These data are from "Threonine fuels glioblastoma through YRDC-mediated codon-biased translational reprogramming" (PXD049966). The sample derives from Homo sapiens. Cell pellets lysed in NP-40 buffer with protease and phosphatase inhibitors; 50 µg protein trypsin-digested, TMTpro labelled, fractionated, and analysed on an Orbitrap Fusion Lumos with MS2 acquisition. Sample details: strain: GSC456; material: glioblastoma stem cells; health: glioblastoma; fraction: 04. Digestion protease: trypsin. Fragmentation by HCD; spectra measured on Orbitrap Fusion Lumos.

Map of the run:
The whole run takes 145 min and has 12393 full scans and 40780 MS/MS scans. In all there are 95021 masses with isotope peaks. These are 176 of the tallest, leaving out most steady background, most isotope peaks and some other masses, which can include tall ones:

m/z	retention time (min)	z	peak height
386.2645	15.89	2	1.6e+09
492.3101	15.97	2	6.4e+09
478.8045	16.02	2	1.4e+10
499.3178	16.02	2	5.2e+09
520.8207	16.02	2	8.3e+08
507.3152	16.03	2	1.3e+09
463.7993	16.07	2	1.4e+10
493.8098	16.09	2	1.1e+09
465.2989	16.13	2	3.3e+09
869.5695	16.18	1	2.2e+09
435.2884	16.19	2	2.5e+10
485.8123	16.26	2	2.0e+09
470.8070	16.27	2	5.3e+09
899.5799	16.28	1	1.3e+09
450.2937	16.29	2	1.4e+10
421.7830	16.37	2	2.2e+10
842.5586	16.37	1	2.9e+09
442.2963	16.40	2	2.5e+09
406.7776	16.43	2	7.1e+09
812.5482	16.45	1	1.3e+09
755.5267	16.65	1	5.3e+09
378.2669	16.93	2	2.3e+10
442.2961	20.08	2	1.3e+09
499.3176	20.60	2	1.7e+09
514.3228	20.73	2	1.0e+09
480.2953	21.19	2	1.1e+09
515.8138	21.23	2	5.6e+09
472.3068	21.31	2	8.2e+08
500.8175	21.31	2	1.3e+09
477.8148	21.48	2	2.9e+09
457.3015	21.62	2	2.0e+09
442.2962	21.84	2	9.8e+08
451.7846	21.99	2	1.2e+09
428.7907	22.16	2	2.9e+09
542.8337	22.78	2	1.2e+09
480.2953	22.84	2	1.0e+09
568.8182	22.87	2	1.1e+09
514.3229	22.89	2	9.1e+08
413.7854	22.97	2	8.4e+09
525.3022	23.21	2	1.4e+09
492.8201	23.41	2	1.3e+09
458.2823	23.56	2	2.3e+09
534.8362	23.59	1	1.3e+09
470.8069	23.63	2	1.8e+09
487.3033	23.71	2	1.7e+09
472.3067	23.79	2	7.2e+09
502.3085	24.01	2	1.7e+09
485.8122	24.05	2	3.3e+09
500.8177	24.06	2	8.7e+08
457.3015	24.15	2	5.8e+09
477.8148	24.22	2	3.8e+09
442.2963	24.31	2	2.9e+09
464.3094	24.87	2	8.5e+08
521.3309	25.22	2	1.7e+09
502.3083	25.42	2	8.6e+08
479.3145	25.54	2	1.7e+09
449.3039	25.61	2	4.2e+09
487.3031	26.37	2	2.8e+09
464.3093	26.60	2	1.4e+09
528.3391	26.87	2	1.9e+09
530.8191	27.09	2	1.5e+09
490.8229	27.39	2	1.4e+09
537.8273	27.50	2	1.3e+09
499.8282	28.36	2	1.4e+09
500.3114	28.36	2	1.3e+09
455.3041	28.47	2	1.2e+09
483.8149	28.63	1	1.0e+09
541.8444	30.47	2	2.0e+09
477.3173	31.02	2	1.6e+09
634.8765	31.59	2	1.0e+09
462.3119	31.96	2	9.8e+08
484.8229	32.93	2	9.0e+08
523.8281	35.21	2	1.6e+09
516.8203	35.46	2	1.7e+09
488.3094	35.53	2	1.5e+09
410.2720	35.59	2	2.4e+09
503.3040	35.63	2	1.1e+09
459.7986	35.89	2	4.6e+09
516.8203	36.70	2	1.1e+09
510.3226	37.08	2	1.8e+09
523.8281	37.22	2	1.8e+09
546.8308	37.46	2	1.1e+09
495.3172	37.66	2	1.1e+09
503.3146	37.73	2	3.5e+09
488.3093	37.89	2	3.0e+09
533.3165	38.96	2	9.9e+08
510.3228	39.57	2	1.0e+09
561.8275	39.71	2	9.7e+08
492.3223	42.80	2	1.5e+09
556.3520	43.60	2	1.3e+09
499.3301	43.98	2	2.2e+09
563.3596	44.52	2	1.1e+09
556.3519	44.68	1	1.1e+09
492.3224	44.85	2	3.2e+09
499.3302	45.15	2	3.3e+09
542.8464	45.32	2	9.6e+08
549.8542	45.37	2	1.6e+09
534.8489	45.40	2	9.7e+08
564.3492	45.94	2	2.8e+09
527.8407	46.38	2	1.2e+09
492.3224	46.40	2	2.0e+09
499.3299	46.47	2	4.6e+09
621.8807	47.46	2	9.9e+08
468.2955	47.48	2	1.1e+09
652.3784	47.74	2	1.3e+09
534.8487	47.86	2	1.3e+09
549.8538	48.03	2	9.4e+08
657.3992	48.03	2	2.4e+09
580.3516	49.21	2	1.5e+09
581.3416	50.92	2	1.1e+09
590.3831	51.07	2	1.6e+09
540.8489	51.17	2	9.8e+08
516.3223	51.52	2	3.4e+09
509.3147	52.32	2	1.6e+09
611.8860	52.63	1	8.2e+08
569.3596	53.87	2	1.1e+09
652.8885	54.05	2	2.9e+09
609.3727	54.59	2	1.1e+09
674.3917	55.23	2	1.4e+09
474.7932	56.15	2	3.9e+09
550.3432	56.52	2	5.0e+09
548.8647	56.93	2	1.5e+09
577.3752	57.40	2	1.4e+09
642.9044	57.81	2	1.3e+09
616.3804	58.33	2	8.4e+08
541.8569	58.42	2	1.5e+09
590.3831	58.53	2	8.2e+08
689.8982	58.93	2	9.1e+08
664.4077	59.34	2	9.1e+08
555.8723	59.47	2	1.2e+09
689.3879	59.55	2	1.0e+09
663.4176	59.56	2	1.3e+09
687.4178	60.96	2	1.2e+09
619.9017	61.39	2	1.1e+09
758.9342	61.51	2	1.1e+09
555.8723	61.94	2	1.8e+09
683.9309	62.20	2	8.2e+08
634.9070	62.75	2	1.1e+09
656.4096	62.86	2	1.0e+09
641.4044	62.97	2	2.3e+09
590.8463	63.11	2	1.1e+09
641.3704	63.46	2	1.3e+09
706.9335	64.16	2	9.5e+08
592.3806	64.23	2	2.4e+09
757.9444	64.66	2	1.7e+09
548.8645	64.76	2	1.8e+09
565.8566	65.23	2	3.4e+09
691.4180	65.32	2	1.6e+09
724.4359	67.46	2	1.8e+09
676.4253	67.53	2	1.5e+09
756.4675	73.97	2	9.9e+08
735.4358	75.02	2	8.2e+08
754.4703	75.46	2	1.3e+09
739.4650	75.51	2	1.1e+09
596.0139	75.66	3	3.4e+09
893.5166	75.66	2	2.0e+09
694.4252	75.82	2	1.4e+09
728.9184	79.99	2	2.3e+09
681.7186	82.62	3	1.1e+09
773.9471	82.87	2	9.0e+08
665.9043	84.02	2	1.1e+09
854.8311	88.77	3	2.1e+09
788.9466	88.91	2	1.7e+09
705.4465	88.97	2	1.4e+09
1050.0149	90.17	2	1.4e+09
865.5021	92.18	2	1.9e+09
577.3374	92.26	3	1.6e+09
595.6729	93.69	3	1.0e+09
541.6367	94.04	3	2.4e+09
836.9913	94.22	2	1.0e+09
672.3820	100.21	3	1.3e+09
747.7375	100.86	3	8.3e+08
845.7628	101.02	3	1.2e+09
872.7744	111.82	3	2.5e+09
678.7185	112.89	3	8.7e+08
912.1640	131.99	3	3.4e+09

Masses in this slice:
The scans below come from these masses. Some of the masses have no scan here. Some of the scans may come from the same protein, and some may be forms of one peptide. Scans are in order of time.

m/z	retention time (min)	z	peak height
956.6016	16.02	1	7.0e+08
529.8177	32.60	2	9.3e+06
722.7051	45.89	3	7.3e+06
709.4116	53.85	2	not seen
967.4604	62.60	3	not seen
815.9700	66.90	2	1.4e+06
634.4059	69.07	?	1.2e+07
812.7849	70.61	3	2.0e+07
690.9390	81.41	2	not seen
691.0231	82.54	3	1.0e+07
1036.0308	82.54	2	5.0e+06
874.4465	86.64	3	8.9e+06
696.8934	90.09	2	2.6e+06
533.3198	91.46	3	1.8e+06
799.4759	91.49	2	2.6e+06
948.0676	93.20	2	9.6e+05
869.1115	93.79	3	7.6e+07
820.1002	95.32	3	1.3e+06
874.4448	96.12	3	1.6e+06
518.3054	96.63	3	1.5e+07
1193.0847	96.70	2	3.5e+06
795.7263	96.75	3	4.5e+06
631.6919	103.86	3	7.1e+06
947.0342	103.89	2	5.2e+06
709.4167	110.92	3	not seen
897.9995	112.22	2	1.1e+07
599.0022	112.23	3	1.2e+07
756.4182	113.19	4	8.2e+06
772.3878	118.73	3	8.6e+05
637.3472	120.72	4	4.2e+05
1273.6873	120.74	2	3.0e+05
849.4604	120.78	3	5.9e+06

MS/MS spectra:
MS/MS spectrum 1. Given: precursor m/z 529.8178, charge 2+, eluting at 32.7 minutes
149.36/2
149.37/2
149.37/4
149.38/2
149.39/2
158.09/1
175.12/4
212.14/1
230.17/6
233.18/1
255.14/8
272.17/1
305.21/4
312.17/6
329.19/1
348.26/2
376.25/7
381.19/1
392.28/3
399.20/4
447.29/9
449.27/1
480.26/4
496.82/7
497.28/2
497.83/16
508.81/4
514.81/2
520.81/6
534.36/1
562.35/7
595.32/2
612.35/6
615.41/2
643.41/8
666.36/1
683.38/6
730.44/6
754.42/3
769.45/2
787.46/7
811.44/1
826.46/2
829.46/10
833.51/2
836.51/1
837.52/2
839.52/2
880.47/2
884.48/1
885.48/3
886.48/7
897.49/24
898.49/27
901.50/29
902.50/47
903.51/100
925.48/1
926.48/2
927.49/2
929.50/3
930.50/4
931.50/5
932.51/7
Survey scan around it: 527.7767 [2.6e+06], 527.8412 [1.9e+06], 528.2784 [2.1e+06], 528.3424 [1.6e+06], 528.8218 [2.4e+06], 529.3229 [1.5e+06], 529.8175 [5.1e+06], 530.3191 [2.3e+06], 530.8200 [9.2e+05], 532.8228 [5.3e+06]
Fragment annotation:
  447.29 b2
  643.41 b4
  255.14 y2-NH3
  787.46 b6
  376.25 b1
  312.17 y3-NH3
  520.81 precursor-H2O^2
  683.38 y7
  612.35 y6
  730.44 b5
  175.12 y1
  399.20 y4-NH3
  305.21 intact tag
  497.28 y5-H2O
  615.41 a4
  769.45 b6-H2O
  595.32 y6-NH3
  348.26 a1
  329.19 y3
  158.09 y1-NH3
  272.17 y2
  666.36 y7-NH3
Assignment: (tmtpro)-AAPVSGPR, high
From: Protein LTV1 homolog (LTV1, Q96GA3)

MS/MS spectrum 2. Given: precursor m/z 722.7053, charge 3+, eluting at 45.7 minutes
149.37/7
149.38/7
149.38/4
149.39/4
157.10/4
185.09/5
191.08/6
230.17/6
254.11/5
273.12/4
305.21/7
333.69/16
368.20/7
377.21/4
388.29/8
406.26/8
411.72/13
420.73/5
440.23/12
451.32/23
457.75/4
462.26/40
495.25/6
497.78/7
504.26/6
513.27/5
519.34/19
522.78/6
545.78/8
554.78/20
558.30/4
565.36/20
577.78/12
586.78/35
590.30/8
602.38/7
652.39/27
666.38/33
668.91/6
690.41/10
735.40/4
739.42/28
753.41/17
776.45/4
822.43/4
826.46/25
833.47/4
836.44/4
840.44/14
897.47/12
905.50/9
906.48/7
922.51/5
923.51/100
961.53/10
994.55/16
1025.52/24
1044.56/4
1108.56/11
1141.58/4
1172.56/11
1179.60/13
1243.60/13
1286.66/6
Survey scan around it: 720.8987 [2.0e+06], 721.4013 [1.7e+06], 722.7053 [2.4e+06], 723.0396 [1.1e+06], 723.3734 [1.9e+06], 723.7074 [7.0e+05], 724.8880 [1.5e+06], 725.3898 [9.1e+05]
Fragment annotation:
  923.51 y6
  462.26 y6^2
  666.38 b3
  739.42 y4
  652.39 y3
  826.46 y5
  1025.52 b7
  451.32 y1
  565.36 y2
  519.34 b2
  753.41 b4
  994.55 y7
  840.44 b5
  1243.60 b9
  1179.60 b9-CH4SO
  897.47 b6
  1108.56 b8-CH4SO
  1172.56 b8
  961.53 b7-CH4SO
  905.50 y6-H2O
  406.26 b1
  305.21 intact tag
  497.78 y7^2
  602.38 b3-CH4SO
  906.48 y6-NH3
  185.09 internal PS
  776.45 b5-CH4SO
  273.12 internal SGQ
  735.40 b4-H2O
  1141.58 y8
  157.10 internal PS-CO
  833.47 b6-CH4SO
  822.43 b5-H2O
Assignment: (tmtpro)-TLM(ox)SSGQM(ox)APSSSNK(tmtpro), high
From: Proteasome adapter and scaffold protein ECM29 (ECPAS, Q5VYK3)

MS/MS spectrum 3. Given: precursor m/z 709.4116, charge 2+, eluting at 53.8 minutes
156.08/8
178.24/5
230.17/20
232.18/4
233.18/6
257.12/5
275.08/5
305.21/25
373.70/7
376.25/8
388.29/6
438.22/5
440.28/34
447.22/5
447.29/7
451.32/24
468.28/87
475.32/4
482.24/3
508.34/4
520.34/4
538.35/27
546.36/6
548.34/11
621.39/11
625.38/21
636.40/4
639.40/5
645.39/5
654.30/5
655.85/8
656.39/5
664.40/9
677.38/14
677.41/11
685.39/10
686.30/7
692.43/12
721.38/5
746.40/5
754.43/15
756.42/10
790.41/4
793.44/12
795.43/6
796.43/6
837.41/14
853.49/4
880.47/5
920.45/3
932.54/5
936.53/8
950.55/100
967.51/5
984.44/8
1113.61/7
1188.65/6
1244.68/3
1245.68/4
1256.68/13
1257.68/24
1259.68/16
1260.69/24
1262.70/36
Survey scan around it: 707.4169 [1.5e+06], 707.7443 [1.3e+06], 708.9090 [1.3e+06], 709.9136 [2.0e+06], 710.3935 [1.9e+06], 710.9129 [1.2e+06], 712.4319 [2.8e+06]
Fragment annotation:
  950.55 y6
  468.28 b1
  440.28 a1
  538.35 y2
  305.21 intact tag
  451.32 y1
  625.38 y3
  754.43 y4
  793.44 b4
  664.40 b3
  932.54 y6-H2O
  967.51 b6
  880.47 b5
  853.49 y5
  520.34 y2-H2O
  636.40 a3
Assignment: (tmtpro)-YPVESSK(tmtpro), high
From: Proteasome adapter and scaffold protein ECM29 (ECPAS, Q5VYK3)
Likely co-fragmented peptide: (tmtpro)-AATEC(cam)M(ox)C(cam)NLAM(ox)SK(tmtpro) (3+), giving b2 447.29, b3 548.34, b4 677.38, y3 685.39, y4 756.42, b5 837.41, b6 984.44

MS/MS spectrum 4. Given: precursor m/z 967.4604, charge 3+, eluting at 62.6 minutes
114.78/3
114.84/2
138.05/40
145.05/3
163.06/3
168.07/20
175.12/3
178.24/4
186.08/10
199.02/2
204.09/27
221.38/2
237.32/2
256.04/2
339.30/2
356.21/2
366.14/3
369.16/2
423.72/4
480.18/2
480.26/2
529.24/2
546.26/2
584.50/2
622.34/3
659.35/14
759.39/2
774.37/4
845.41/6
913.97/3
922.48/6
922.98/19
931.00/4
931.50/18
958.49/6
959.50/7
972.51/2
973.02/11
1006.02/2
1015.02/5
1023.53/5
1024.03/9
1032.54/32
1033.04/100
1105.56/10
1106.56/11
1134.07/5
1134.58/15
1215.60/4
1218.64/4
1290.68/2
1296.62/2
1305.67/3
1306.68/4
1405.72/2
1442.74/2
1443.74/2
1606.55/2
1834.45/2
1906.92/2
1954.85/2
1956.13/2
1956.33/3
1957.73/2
Fragment annotation:
  1033.04 Y1^2 M+1
  138.05 oxonium HexNAc fragment
  1032.54 Y1^2
  204.09 oxonium HexNAc
  168.07 oxonium HexNAc-2H2O
  931.50 Y0^2 M+1
  1134.58 Y2^2 M+1
  659.35 y5
  1106.56 y9 M+1
  186.08 oxonium HexNAc-H2O
  1105.56 y9
  959.50 y8 M+1
  845.41 y7
  958.49 y8
  1134.07 Y2^2
  1218.64 y10
  774.37 y6
  1306.68 y11 M+1
  931.00 Y0^2
  1305.67 y11
  366.14 oxonium HexHexNAc
  175.12 y1
  1443.74 y12 M+1
  546.26 y4
  1442.74 y12
  529.24 y4-NH3
Assignment: (tmtpro)-N(HexNAc2Hex3Fuc1)HSIFLADINQER as its M+1 isotope, fairly high
From: Palmitoyl-protein thioesterase 1 (PPT1, P50897)

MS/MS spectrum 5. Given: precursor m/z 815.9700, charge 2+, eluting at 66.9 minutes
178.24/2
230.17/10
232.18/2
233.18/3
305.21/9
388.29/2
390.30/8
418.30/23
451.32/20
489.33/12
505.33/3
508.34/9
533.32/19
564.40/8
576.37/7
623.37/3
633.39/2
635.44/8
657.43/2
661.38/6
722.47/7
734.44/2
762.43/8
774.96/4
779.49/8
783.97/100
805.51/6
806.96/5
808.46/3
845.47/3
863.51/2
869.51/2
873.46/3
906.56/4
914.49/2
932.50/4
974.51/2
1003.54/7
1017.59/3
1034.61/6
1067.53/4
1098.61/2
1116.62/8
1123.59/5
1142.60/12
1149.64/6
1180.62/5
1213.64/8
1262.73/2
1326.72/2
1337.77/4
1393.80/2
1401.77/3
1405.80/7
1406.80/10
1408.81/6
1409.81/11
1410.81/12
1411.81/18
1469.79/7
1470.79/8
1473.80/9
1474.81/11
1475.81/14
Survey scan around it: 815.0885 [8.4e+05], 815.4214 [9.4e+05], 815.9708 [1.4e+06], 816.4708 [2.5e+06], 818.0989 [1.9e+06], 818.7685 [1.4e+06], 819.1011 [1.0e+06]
Fragment annotation:
  783.97 precursor-CH4SO^2
  418.30 b1
  451.32 y1
  533.32 b2
  305.21 intact tag
  1213.64 y8
  564.40 y2
  762.43 b4
  390.30 a1
  635.44 y3
  1116.62 b8-CH4SO
  1003.54 b7-CH4SO
  722.47 y4
  661.38 b3
  1149.64 y8-CH4SO
  1034.61 y7-CH4SO
  805.51 y5-CH4SO
  806.96 precursor-H2O^2
  1180.62 b8
  906.56 y6-CH4SO
  1067.53 b7
  932.50 b6-CH4SO
  845.47 b5-CH4SO
  505.33 a2
  633.39 a3
  1098.61 y7
  734.44 a4
  869.51 y5
Assignment: (tmtpro)-LDQTM(ox)SALK(tmtpro), high
From: SLAIN motif-containing protein 2 (SLAIN2, Q9P270)

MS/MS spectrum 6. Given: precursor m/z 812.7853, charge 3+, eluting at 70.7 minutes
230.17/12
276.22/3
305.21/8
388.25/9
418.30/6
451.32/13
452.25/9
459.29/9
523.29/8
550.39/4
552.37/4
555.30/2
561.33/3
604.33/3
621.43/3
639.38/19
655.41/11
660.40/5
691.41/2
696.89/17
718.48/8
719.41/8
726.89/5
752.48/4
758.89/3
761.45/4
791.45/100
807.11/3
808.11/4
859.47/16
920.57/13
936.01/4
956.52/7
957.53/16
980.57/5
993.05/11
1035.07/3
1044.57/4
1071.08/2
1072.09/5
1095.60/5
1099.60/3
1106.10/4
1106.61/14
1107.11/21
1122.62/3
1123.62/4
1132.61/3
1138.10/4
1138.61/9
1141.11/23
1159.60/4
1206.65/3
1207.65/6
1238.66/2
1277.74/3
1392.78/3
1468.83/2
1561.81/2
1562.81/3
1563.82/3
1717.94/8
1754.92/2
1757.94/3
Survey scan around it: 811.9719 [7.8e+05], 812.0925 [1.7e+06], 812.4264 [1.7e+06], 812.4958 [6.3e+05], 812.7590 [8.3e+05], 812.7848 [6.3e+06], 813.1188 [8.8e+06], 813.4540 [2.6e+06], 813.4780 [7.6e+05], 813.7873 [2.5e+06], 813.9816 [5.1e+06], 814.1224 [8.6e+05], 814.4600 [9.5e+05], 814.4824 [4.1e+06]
Fragment annotation:
  791.45 precursor-CH4SO^3
  639.38 y9^2
  696.89 y10^2
  859.47 y13^2
  957.53 y15^2
  920.57 y6
  451.32 y1
  993.05 y16^2
  655.41 b4-CH4SO
  452.25 b1
  459.29 b2-CH4SO
  719.41 b4
  305.21 intact tag
  1717.94 y13
  523.29 b2
  980.57 b7-CH4SO
  1095.60 b8-CH4SO
  552.37 y2
  752.48 y4
  1044.57 b7
  1159.60 b8
  758.89 b11^2
  807.11 precursor-NH3^3
  1392.78 y10
  1277.74 y9
  691.41 a4
Assignment: (tmtpro)-M(ox)APVPLDDSNRPASLTK(tmtpro), high
From: Bcl-2-associated transcription factor 1 (BCLAF1, Q9NYF8)

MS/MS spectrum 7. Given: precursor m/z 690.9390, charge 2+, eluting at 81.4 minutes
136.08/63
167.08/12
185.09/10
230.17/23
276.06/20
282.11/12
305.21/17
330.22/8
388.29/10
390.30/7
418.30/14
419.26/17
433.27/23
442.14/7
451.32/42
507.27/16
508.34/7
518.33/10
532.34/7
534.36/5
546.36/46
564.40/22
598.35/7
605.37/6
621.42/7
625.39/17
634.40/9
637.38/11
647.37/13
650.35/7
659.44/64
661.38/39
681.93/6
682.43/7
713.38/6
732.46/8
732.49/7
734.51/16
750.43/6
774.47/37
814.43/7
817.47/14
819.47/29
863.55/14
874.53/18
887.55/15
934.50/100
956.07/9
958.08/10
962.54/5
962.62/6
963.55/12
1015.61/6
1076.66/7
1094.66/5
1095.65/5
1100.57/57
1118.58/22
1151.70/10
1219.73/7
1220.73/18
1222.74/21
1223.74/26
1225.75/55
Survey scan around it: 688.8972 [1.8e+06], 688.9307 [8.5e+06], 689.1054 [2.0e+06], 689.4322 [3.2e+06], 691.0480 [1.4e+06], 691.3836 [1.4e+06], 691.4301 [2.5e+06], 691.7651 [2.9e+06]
Fragment annotation:
  564.40 y2
  305.21 intact tag
  419.26 b1
  625.39 b6^2
  734.51 y4
  817.47 b5
  863.55 y5
  647.37 b3
  518.33 b2
  682.43 precursor-NH3^2
  962.62 y6
  681.93 precursor-H2O^2
Assignment: (tmtpro)-NVEGLK(tmtpro)L, fairly high
From: Protein LTV1 homolog (LTV1, Q96GA3)
Likely co-fragmented peptide: (tmtpro)-NLEILQNQTDM(ox)K(tmtpro) (3+), giving y1 451.32, b2 532.34, y2 598.35, b3 661.38, y3 713.38, b4 774.47, y4 814.43, b5 887.55, b6 1015.61

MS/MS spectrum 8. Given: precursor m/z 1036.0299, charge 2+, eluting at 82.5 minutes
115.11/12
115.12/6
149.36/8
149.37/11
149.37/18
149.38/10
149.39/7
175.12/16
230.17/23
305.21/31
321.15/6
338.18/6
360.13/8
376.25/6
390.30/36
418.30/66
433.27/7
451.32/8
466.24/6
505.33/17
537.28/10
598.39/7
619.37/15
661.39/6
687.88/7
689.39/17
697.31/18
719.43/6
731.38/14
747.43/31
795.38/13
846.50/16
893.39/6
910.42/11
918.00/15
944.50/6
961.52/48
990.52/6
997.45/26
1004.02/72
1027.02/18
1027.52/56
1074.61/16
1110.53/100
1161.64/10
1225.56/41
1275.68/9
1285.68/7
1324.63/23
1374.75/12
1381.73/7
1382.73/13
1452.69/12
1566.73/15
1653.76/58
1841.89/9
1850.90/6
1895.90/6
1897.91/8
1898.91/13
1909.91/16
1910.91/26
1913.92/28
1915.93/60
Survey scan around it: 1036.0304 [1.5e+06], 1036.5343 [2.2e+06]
Fragment annotation:
  1110.53 y9
  418.30 b1
  1653.76 y14
  1027.52 precursor-NH3^2
  961.52 b6
  1225.56 y10
  390.30 a1
  305.21 intact tag
  747.43 b4
  997.45 y8
  1324.63 y11
  1027.02 precursor-H2O^2
  697.31 y5
  505.33 b2
  846.50 b5
  175.12 y1
  1074.61 b7
  1566.73 y13
  619.37 b3
  1374.75 b10
  1452.69 y12
  910.42 y7
  537.28 y4
  1161.64 b8
  1275.68 b9
  360.13 internal C(cam)AQ
  944.50 b6-NH3
  321.15 y2-NH3
  719.43 a4
  338.18 y2
  893.39 y7-NH3
  466.24 y3
Assignment: (tmtpro)-ISNQVDLSNVC(cam)AQYR, high
From: Nuclear pore complex protein Nup155 (NUP155, O75694)

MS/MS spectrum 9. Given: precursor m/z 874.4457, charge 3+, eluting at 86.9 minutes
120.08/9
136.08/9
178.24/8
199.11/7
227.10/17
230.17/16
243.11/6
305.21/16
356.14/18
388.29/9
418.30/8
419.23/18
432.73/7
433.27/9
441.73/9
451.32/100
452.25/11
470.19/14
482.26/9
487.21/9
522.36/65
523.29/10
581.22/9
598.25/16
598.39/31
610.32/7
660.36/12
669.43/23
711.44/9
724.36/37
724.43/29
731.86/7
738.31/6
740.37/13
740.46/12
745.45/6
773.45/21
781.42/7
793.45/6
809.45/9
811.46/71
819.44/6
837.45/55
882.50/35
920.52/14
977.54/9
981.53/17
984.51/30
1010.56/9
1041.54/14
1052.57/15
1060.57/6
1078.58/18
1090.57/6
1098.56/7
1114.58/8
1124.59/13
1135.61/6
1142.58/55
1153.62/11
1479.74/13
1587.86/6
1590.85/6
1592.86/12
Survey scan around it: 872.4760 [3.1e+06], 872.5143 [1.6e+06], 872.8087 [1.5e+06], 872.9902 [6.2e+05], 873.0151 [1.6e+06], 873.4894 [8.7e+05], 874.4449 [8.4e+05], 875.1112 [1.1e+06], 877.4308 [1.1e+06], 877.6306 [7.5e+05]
Fragment annotation:
  451.32 y1
  811.46 y4
  522.36 y2
  837.45 b5
  1142.58 b8
  724.36 b4
  882.50 y5
  984.51 b6
  724.43 y3
  773.45 b5-CH4SO
  1078.58 b8-CH4SO
  419.23 internal IFGT
  356.14 internal PEE
  227.10 internal PE
  305.21 intact tag
  598.25 internal PEENQ
  920.52 b6-CH4SO
  1041.54 b7
  470.19 internal PEEN
  740.37 y10^2
  1479.74 y10
  660.36 b4-CH4SO
  452.25 b1
  523.29 b2
  809.45 a5
  977.54 b7-CH4SO
  120.08 imm. F
  1010.56 y6
  1114.58 a8
  199.11 internal TP
  731.86 y10-NH3^2
  610.32 b3
  243.11 internal NQ
  793.45 y4-H2O
  819.44 b5-H2O
Assignment: (tmtpro)-M(ox)ASNIFGTPEENQASW(ox)AK(tmtpro), fairly high
From: Jupiter microtubule associated homolog 1 (JPT1, Q9UK76)

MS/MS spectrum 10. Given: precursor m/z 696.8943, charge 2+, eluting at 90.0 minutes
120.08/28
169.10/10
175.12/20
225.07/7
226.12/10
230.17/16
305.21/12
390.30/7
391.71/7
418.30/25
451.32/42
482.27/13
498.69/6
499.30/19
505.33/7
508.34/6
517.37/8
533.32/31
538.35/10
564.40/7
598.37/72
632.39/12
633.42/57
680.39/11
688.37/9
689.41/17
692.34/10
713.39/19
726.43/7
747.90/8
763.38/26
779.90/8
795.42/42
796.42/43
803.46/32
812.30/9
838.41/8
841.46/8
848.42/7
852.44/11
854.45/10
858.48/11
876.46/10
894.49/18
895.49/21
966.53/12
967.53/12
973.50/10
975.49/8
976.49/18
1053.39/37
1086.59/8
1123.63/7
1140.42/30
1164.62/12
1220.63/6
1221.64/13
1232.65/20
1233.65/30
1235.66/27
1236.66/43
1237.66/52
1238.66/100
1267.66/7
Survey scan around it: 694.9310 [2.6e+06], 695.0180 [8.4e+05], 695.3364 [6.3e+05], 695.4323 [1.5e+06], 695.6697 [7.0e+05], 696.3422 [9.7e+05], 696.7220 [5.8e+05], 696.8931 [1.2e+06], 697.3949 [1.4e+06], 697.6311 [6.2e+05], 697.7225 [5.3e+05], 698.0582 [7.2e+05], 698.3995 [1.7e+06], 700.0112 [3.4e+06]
Fragment annotation:
  598.37 y5
  796.42 b4 M+1
  795.42 b4
  120.08 imm. F
  418.30 b1
  175.12 y1
  499.30 y4
  713.39 y6
  894.49 b5
  482.27 y4-NH3
  305.21 intact tag
  680.39 b3
  688.37 precursor-NH3^2
  975.49 y8
  390.30 a1
Assignment: (tmtpro)-LFDDVPQVR, high
From: Dynein axonemal assembly factor 5 (DNAAF5, Q86Y56)

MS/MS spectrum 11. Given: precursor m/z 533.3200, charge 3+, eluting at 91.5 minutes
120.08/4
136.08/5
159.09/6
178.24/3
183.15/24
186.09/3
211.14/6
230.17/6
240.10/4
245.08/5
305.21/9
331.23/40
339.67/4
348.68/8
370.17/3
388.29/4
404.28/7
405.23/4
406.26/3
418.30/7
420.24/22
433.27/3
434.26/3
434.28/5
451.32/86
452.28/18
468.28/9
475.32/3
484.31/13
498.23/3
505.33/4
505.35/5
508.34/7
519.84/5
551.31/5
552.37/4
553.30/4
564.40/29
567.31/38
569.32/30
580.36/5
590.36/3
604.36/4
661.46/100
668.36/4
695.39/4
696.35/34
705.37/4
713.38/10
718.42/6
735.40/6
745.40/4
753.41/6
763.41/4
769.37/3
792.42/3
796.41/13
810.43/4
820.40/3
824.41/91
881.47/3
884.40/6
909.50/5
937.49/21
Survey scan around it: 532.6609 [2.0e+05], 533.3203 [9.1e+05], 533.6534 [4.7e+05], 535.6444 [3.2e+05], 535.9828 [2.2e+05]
Fragment annotation:
  661.46 y3
  824.41 b4
  451.32 y1
  331.23 y3^2
  567.31 b2
  696.35 b3
  564.40 y2
  183.15 internal LP-CO
  937.49 b5
  452.28 b1
  796.41 a4
  305.21 intact tag
  211.14 internal LP
  909.50 a5
  245.08 internal DE
  120.08 imm. F
  668.36 a3
Assignment: (tmtpro)-FDEQLPIK(tmtpro), high
From: Neurofibromin (NF1, P21359)

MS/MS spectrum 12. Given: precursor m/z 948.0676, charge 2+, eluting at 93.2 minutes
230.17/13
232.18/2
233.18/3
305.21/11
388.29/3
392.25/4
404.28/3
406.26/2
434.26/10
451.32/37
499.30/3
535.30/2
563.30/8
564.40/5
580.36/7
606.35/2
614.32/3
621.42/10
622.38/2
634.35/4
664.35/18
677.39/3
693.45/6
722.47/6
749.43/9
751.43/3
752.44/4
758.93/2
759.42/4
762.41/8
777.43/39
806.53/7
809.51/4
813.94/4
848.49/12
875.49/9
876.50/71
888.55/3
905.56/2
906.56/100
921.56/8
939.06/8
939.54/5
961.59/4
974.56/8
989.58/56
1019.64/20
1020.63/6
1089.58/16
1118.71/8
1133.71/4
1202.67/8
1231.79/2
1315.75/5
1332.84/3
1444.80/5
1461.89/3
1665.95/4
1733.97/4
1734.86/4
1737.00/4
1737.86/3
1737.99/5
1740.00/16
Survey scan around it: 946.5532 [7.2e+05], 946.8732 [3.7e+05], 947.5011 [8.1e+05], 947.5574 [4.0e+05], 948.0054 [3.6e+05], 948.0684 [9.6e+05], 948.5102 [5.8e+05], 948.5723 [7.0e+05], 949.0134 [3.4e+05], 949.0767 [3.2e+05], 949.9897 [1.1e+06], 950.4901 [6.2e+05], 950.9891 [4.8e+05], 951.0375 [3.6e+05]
Fragment annotation:
  906.56 y6
  876.50 b5
  989.58 b6
  777.43 b4
  451.32 y1
  1019.64 y7
  664.35 b3
  305.21 intact tag
  434.26 b1
  621.42 y3
  749.43 a4
  939.06 precursor-H2O^2
  563.30 b2
  1118.71 y8
  722.47 y4
  564.40 y2
  759.42 b4-H2O
  961.59 a6
  809.51 y5
  888.55 y6-H2O
  1332.84 y10
  1461.89 y11
  1231.79 y9
  406.26 a1
  535.30 a2
Assignment: (tmtpro)-EETLVIPSTGIK(tmtpro), high
From: Protein LTV1 homolog (LTV1, Q96GA3)

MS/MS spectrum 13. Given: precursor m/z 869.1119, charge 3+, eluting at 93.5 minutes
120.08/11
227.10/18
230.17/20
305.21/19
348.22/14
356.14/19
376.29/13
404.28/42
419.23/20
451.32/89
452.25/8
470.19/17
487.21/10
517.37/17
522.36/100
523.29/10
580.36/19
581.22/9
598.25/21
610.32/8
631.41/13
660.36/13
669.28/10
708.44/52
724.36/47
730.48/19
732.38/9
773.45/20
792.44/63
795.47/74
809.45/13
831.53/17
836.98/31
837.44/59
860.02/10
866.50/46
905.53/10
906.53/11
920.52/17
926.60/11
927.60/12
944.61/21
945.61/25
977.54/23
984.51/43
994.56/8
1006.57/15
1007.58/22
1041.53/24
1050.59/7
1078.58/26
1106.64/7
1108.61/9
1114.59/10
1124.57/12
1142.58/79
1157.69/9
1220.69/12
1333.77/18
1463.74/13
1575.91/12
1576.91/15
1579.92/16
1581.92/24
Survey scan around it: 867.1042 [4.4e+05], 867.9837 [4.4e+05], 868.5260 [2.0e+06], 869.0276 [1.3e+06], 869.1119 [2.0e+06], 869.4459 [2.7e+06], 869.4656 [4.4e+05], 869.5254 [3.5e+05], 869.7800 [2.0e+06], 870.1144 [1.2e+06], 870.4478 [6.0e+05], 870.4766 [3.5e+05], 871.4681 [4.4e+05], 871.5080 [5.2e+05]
Against scan 9, this peptide measures about 16.00 Da lighter. Shared peaks include that scan's b3, b4, b5, b6, b7, b8, y1 and y2. Shifted by that mass: that scan's y3 to 708.44, y4 to 795.47, y5 to 866.50, y6 to 994.56, y10 to 1463.74.
Fragment annotation:
  522.36 y2
  451.32 y1
  1142.58 b8
  795.47 y4
  837.44 b5
  708.44 y3
  724.36 b4
  866.50 y5
  984.51 b6
  1078.58 b8-CH4SO
  1041.53 b7
  977.54 y6-NH3
  598.25 internal PEENQ
  419.23 internal IFGT
  773.45 b5-CH4SO
  356.14 internal PEE
  305.21 intact tag
  227.10 internal PE
  920.52 b6-CH4SO
  470.19 internal PEEN
  809.45 a5
  1463.74 y10
  660.36 b4-CH4SO
  1124.57 b8-H2O
  120.08 imm. F
  1114.59 a8
  669.28 internal PEENQA
  523.29 b2
  732.38 y10^2
  1108.61 y7
  452.25 b1
  610.32 b3
  994.56 y6
Assignment: (tmtpro)-M(ox)ASNIFGTPEENQASWAK(tmtpro), high
From: Jupiter microtubule associated homolog 1 (JPT1, Q9UK76)

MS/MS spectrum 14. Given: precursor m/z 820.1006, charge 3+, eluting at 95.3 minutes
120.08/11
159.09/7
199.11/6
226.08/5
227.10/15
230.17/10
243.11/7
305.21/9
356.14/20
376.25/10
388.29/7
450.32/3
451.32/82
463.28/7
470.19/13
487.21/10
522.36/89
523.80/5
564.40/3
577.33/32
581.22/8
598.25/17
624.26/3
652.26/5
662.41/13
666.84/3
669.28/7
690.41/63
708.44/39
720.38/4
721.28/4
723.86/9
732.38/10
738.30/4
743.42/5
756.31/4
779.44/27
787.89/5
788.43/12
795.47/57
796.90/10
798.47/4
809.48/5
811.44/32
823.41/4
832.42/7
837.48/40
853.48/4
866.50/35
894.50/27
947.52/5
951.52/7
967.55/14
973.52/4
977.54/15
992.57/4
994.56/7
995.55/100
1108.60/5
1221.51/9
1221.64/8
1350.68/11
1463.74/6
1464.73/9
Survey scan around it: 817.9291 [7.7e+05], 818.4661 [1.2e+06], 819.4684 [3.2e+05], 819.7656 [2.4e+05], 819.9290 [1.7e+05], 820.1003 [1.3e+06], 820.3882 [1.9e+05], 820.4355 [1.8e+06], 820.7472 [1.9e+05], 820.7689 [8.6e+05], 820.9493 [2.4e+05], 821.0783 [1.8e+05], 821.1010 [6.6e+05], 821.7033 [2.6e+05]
Compared with scan 13, the neutral mass is about 147.03 Da lighter. Shared peaks include that scan's y2, y3, y4, y5, y6, y7, y10 and y10^2. Moved by the same mass: scan 13's b2 to 376.25 (b1 here), b3 to 463.28 (b2 here), b4 to 577.33 (b3 here), b5 to 690.41 (b4 here), b6 to 837.48 (b5 here).
Fragment annotation:
  995.55 b7
  522.36 y2
  451.32 y1
  690.41 b4
  795.47 y4
  837.48 b5
  708.44 y3
  866.50 y5
  577.33 b3
  894.50 b6
  356.14 internal PEE
  598.25 internal PEENQ
  227.10 internal PE
  977.54 b7-H2O
  967.55 a7
  662.41 a4
  470.19 internal PEEN
  120.08 imm. F
  1350.68 b10
  732.38 y10^2
  376.25 b1
  305.21 intact tag
  723.86 y10-NH3^2
  1464.73 b11
  1221.64 b9
  243.11 internal NQ
  159.09 imm. W
  669.28 internal PEENQA
  463.28 b2
  994.56 y6
  1463.74 y10
  199.11 internal TP
  1108.60 y7
  809.48 a5
Assignment: (tmtpro)-ASNIFGTPEENQASWAK(tmtpro), high
From: Jupiter microtubule associated homolog 1 (JPT1, Q9UK76)

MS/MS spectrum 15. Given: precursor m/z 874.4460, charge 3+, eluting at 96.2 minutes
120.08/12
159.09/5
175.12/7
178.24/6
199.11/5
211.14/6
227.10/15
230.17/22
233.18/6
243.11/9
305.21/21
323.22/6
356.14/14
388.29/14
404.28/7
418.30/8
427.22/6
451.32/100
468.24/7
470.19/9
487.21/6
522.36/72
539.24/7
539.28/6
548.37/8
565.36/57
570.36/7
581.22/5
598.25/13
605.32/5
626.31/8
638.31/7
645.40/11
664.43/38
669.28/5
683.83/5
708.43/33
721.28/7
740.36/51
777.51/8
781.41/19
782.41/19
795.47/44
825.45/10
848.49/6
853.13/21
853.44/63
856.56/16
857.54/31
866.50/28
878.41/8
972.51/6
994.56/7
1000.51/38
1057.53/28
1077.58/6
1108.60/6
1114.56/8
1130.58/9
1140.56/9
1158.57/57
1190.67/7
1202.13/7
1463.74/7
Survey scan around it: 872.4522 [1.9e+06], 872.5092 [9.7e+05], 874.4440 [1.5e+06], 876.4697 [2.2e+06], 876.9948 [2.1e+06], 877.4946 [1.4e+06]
Compared with scan 13, the neutral mass is about 16.00 Da heavier. The peaks in common include scan 13's y1, y2, y3, y4, y5, y6, y7 and y10. Moved by the same mass: scan 13's b1 to 468.24, b2 to 539.28, b3 to 626.31, b4 to 740.36, b5 to 853.44.
Fragment annotation:
  451.32 y1
  522.36 y2
  853.44 b5
  1158.57 b8
  740.36 b4
  795.47 y4
  1000.51 b6
  708.43 y3
  1057.53 b7
  866.50 y5
  305.21 intact tag
  227.10 internal PE
  356.14 internal PEE
  598.25 internal PEENQ
  120.08 imm. F
  825.45 a5
  470.19 internal PEEN
  1140.56 b8-H2O
  1130.58 a8
  243.11 internal NQ
  626.31 b3
  1463.74 y10
  994.56 y6
  468.24 b1
  1108.60 y7
  972.51 a6
  539.28 b2
  848.49 y5-H2O
  669.28 internal PEENQA
  159.09 imm. W
  199.11 internal TP
Assignment: (tmtpro)-M(diox)ASNIFGTPEENQASWAK(tmtpro), fairly high
From: Jupiter microtubule associated homolog 1 (JPT1, Q9UK76)

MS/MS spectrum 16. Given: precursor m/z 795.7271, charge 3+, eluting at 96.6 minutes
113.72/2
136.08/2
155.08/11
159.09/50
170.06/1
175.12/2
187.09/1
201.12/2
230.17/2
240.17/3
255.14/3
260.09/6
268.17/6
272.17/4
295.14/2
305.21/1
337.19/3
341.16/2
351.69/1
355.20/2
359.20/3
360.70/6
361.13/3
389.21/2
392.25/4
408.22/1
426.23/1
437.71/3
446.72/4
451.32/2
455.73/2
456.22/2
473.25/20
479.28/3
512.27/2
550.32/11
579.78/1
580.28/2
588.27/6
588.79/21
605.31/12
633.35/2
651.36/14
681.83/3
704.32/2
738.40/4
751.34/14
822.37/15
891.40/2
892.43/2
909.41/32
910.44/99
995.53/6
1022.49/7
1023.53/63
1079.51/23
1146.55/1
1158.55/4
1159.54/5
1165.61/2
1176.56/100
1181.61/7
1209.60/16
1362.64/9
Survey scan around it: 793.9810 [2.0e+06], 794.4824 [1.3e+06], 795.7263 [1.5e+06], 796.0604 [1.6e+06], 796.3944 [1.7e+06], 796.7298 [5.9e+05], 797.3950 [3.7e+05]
Fragment annotation:
  1176.56 y11
  910.44 b7
  1023.53 b8
  159.09 imm. W
  909.41 y8
  1079.51 y10
  588.79 y11^2
  473.25 y4
  1209.60 b9
  822.37 y7
  751.34 y6
  651.36 b4
  550.32 b3
  155.08 internal PG
  1362.64 y12
  1022.49 y9
  1181.61 a9
  995.53 a8
  588.27 y5
  268.17 internal PGL
  260.09 internal SGD
  1159.54 y11-NH3
  272.17 y2
  738.40 b5
  1158.55 y11-H2O
  392.25 b1
  479.28 b2
  361.13 internal TSGD
  359.20 y3
  255.14 y2-NH3
  681.83 y12^2
  355.20 internal PGLS
  633.35 b4-H2O
  892.43 b7-H2O
  341.16 internal WPG
  175.12 y1
  580.28 y11-NH3^2
  891.40 y8-H2O
  201.12 internal LS
  456.22 y4-NH3
  136.08 imm. Y
  426.23 internal PGLSA
  305.21 intact tag
  579.78 y11-H2O^2
Assignment: (tmtpro)-SSATSGDIWPGLSAYDNSPR, high
From: Bcl-2-associated transcription factor 1 (BCLAF1, Q9NYF8)

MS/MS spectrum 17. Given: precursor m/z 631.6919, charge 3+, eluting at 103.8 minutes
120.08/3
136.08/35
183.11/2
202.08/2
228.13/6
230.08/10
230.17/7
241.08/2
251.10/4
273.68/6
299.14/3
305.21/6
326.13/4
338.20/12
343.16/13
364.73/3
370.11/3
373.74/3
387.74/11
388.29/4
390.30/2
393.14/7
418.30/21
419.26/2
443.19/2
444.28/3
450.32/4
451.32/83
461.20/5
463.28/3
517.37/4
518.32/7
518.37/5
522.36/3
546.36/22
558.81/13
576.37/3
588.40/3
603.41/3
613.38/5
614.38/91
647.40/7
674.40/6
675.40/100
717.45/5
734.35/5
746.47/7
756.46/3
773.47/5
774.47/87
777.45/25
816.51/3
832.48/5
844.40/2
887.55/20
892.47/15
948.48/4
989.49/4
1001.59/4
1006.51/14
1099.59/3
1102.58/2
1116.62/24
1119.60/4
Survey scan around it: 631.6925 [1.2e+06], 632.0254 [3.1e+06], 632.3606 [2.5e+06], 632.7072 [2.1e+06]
Fragment annotation:
  675.40 b3
  614.38 y2
  774.47 b4
  451.32 y1
  136.08 imm. Y
  777.45 y3
  1116.62 b7
  546.36 b2
  418.30 b1
  887.55 b5
  892.47 y4
  1006.51 y5
  343.16 internal LND
  230.08 internal ND
  746.47 a4
  647.40 a3
  393.14 internal NDY
  305.21 intact tag
  228.13 internal LN
  989.49 y5-NH3
  1119.60 y6
  1001.59 b6
  756.46 b4-H2O
  1099.59 b7-NH3
  390.30 a1
  1102.58 y6-NH3
  202.08 internal ND-CO
Assignment: (tmtpro)-LQEVLNDYYK(tmtpro), high
From: Protein LTV1 homolog (LTV1, Q96GA3)

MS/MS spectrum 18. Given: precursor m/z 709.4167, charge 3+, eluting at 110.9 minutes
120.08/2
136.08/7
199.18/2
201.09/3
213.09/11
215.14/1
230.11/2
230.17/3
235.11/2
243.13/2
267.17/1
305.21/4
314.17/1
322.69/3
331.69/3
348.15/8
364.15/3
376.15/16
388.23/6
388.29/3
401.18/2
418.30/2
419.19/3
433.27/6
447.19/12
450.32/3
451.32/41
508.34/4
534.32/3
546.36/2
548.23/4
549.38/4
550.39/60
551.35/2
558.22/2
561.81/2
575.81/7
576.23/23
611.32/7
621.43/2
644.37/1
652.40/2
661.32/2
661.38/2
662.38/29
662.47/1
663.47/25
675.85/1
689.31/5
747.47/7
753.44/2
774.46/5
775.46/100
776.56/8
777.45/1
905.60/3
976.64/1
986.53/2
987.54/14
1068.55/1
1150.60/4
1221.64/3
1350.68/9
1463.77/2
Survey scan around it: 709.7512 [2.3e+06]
Fragment annotation:
  775.46 b4
  550.39 y2
  451.32 y1
  662.38 b3
  663.47 y3
  576.23 internal PDYAE
  376.15 internal PDY
  987.54 b6
  447.19 internal PDYA
  213.09 internal PD
  1350.68 b9
  776.56 y4
  136.08 imm. Y
  747.47 a4
  433.27 b1
  689.31 internal PDYAEL
  1150.60 b7
  305.21 intact tag
  201.09 internal AE
  905.60 y5
  364.15 internal YAE
  1221.64 b8
  534.32 b2
  235.11 internal YA
  1463.77 b10
  243.13 internal EL
  230.11 internal TQ
  644.37 b3-H2O
  215.14 internal EL-CO
  976.64 y6
  314.17 internal AEL
Assignment: (tmtpro)-QTQIPDYAELIVK(tmtpro), high
From: Neurofibromin (NF1, P21359)

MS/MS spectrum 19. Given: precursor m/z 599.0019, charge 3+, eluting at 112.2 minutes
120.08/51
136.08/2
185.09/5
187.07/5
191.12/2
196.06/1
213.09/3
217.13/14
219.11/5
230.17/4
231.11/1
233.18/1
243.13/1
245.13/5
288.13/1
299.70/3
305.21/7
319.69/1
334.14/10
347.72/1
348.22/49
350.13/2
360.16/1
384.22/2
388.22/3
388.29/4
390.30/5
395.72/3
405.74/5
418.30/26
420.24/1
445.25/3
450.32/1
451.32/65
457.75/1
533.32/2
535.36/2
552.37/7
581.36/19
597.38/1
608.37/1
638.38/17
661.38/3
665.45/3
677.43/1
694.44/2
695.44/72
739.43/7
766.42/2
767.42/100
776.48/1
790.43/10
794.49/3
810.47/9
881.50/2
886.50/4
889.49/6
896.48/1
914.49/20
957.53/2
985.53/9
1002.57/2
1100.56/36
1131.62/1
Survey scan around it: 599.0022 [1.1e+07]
Fragment annotation:
  767.42 b4
  695.44 y3
  451.32 y1
  120.08 imm. F
  348.22 y3^2
  1100.56 b7
  418.30 b1
  914.49 b5
  581.36 b2
  638.38 b3
  217.13 internal PF-CO
  334.14 internal GEF
  985.53 b6
  810.47 y4
  739.43 a4
  305.21 intact tag
  390.30 a1
  187.07 internal GE
  219.11 internal FA
  245.13 internal PF
  405.74 y4^2
  185.09 internal DP-CO
  886.50 a5
  299.70 y2^2
  213.09 internal DP
  191.12 internal FA-CO
  136.08 imm. Y
  881.50 y5
  957.53 a6
  350.13 internal YGE
  677.43 y3-H2O
  896.48 b5-H2O
  360.16 internal DPF
Assignment: (tmtpro)-LYGEFADPFK(tmtpro), high
From: Nuclear pore complex protein Nup155 (NUP155, O75694)

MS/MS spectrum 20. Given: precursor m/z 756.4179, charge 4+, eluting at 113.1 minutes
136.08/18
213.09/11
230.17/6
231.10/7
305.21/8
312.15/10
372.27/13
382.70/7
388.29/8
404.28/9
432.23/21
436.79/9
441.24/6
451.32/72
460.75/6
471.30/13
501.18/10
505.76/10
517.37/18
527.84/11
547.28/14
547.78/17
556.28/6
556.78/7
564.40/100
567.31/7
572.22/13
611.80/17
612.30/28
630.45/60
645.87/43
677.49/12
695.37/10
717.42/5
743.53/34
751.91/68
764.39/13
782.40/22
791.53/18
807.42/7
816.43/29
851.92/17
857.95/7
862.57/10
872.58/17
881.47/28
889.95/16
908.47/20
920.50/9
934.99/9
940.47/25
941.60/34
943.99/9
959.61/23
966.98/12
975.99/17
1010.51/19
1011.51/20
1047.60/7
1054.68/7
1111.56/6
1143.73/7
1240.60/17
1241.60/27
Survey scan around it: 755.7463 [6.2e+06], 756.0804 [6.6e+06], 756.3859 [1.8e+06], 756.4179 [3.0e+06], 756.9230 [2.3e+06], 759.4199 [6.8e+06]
Fragment annotation:
  451.32 y1
  751.91 y10^2
  630.45 b3
  645.87 y8^2
  941.60 b6-H2O
  743.53 b4
  816.43 y11^2
  940.47 y13^2
  959.61 b6
  908.47 y13-CH4SO^2
  517.37 b2
  872.58 b5
  975.99 y14^2
  889.95 y12^2
  966.98 y14-H2O^2
  213.09 internal PD
  404.28 b1
  943.99 y14-CH4SO^2
  305.21 intact tag
  857.95 y12-CH4SO^2
  1047.60 y6
  1143.73 b8
  807.42 y11-H2O^2
  1054.68 b7-H2O
Assignment: (tmtpro)-VLLIESLATM(ox)EPDSRPELQEK(tmtpro), high
From: Proteasome adapter and scaffold protein ECM29 (ECPAS, Q5VYK3)

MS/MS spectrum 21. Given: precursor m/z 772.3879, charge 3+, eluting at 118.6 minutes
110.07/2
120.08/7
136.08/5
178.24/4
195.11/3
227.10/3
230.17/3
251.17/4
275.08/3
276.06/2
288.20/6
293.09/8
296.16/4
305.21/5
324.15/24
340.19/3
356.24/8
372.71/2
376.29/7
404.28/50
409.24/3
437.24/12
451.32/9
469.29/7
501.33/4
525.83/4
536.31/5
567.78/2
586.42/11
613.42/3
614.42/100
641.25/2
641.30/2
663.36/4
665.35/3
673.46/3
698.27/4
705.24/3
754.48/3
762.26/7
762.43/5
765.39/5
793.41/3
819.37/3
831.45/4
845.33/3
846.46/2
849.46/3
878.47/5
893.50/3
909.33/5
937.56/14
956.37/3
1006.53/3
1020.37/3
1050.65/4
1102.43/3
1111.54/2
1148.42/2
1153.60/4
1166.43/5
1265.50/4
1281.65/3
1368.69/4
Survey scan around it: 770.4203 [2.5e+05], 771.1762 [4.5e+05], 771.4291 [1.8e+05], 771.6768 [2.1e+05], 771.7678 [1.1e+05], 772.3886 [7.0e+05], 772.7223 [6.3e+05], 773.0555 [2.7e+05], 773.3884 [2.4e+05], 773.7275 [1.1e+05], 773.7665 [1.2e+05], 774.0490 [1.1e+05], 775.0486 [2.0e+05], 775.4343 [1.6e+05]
Fragment annotation:
  614.42 b3
  404.28 b1
  324.15 internal PPE
  937.56 b6
  437.24 internal LPPE
  586.42 a3
  293.09 y2
  120.08 imm. F
  376.29 a1
  762.26 y6
  1166.43 y9
  909.33 y7
  305.21 intact tag
  536.31 internal PPELV
  1050.65 b7
  698.27 y6-CH4SO
  1265.50 y10
  501.33 b2
  665.35 internal PPELVE
  1020.37 y8-NH3
  1102.43 y9-CH4SO
  845.33 y7-CH4SO
  275.08 y2-H2O
  705.24 y5
  340.19 internal PEL
  195.11 internal PP
  227.10 internal PE
  1148.42 y9-H2O
  110.07 imm. H
  641.25 y5-CH4SO
  276.06 y2-NH3
Assignment: (tmtpro)-VPLPPELVEQFGHM(ox)QC(cam)N, high
From: Nuclear pore complex protein Nup155 (NUP155, O75694)

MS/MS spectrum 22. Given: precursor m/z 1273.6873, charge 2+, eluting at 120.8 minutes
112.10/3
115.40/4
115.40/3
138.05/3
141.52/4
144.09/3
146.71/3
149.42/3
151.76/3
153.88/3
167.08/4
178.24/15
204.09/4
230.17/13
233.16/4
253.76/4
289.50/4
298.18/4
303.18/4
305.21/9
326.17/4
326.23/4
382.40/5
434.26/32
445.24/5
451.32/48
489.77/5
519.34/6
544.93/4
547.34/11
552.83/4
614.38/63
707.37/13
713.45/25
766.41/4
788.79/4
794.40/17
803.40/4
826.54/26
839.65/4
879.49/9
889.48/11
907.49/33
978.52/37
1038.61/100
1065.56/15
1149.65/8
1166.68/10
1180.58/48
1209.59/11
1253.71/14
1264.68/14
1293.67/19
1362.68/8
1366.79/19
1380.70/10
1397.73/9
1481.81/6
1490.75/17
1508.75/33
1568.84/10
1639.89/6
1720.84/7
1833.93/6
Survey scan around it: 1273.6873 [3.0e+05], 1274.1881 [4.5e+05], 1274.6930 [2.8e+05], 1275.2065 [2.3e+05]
Fragment annotation:
  1038.61 y6
  614.38 y2
  1180.58 b8
  451.32 y1
  978.52 b6
  1508.75 b11
  907.49 b5
  434.26 b1
  826.54 y4
  713.45 y3
  1366.79 y9
  1293.67 b9
  794.40 b4
  1490.75 b11-H2O
  1065.56 b7
  1264.68 precursor-H2O^2
  1253.71 y8
  707.37 b3
  547.34 b2
  889.48 b5-H2O
  1166.68 y7
  1568.84 y11
  1380.70 b10
  305.21 intact tag
  879.49 a5
  1149.65 y7-NH3
  1362.68 b10-H2O
  1720.84 b13
  1833.93 b14
  1639.89 y12
  519.34 a2
  1481.81 y10
  326.17 internal PDL
  766.41 a4
Assignment: (tmtpro)-ELC(cam)SLASDLSQPDLVYK(tmtpro), high
From: Proteasome adapter and scaffold protein ECM29 (ECPAS, Q5VYK3)

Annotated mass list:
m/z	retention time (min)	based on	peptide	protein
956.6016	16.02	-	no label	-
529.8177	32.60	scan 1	(tmtpro)-AAPVSGPR	LTV1
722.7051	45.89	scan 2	(tmtpro)-TLM(ox)SSGQM(ox)APSSSNK(tmtpro)	ECPAS
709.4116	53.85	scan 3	(tmtpro)-YPVESSK(tmtpro)	ECPAS
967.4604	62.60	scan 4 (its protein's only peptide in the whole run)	(tmtpro)-N(HexNAc2Hex3Fuc1)HSIFLADINQER as its M+1 isotope	PPT1 (rests on one peptide)
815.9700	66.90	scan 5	(tmtpro)-LDQTM(ox)SALK(tmtpro)	SLAIN2
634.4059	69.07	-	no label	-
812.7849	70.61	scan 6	(tmtpro)-M(ox)APVPLDDSNRPASLTK(tmtpro)	BCLAF1
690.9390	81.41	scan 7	(tmtpro)-NVEGLK(tmtpro)L	LTV1
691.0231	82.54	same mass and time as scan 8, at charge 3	(tmtpro)-ISNQVDLSNVC(cam)AQYR	NUP155
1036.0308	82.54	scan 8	(tmtpro)-ISNQVDLSNVC(cam)AQYR	NUP155
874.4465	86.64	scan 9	(tmtpro)-M(ox)ASNIFGTPEENQASW(ox)AK(tmtpro)	JPT1
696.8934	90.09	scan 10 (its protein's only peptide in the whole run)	(tmtpro)-LFDDVPQVR	DNAAF5 (rests on one peptide)
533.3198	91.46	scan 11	(tmtpro)-FDEQLPIK(tmtpro)	NF1
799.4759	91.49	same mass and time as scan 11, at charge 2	(tmtpro)-FDEQLPIK(tmtpro)	NF1
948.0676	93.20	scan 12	(tmtpro)-EETLVIPSTGIK(tmtpro)	LTV1
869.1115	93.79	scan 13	(tmtpro)-M(ox)ASNIFGTPEENQASWAK(tmtpro)	JPT1
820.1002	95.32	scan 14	(tmtpro)-ASNIFGTPEENQASWAK(tmtpro)	JPT1
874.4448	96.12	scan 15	(tmtpro)-M(diox)ASNIFGTPEENQASWAK(tmtpro)	JPT1
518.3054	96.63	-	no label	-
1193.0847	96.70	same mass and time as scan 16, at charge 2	(tmtpro)-SSATSGDIWPGLSAYDNSPR	BCLAF1
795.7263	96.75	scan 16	(tmtpro)-SSATSGDIWPGLSAYDNSPR	BCLAF1
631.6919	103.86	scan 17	(tmtpro)-LQEVLNDYYK(tmtpro)	LTV1
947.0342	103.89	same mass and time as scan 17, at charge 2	(tmtpro)-LQEVLNDYYK(tmtpro)	LTV1
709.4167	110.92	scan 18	(tmtpro)-QTQIPDYAELIVK(tmtpro)	NF1
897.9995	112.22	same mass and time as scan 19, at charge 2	(tmtpro)-LYGEFADPFK(tmtpro)	NUP155
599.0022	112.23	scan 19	(tmtpro)-LYGEFADPFK(tmtpro)	NUP155
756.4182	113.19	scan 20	(tmtpro)-VLLIESLATM(ox)EPDSRPELQEK(tmtpro)	ECPAS
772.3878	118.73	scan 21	(tmtpro)-VPLPPELVEQFGHM(ox)QC(cam)N	NUP155
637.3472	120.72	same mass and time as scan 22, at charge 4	(tmtpro)-ELC(cam)SLASDLSQPDLVYK(tmtpro)	ECPAS
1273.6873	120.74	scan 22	(tmtpro)-ELC(cam)SLASDLSQPDLVYK(tmtpro)	ECPAS
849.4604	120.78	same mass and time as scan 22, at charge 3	(tmtpro)-ELC(cam)SLASDLSQPDLVYK(tmtpro)	ECPAS

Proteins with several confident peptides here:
- Scans 1, 7, 12 and 17: 4 peptides of Protein LTV1 homolog (LTV1, Q96GA3). These scans cover residues 97-108, 128-135, 294-303 and 469-475 of its 475 residues.
- Scans 2, 3, 20 and 22: 4 peptides of Proteasome adapter and scaffold protein ECM29 (ECPAS, Q5VYK3). These scans cover residues 150-156, 632-646, 1068-1084 and 1813-1833 of its 1845 residues.
- Scans 6 and 16: 2 peptides of Bcl-2-associated transcription factor 1 (BCLAF1, Q9NYF8). These scans cover residues 205-224 and 551-567 of its 920 residues.
- Scans 8, 19 and 21: 3 peptides of Nuclear pore complex protein Nup155 (NUP155, O75694). These scans cover residues 87-103, 907-921 and 1188-1197 of its 1391 residues.
- Scans 9, 13, 14 and 15: 2 peptides of Jupiter microtubule associated homolog 1 (JPT1, Q9UK76). These scans cover residues 47-64 of its 154 residues.
- Scans 11 and 18: 2 peptides of Neurofibromin (NF1, P21359). These scans cover residues 17-24 and 2721-2733 of its 2839 residues.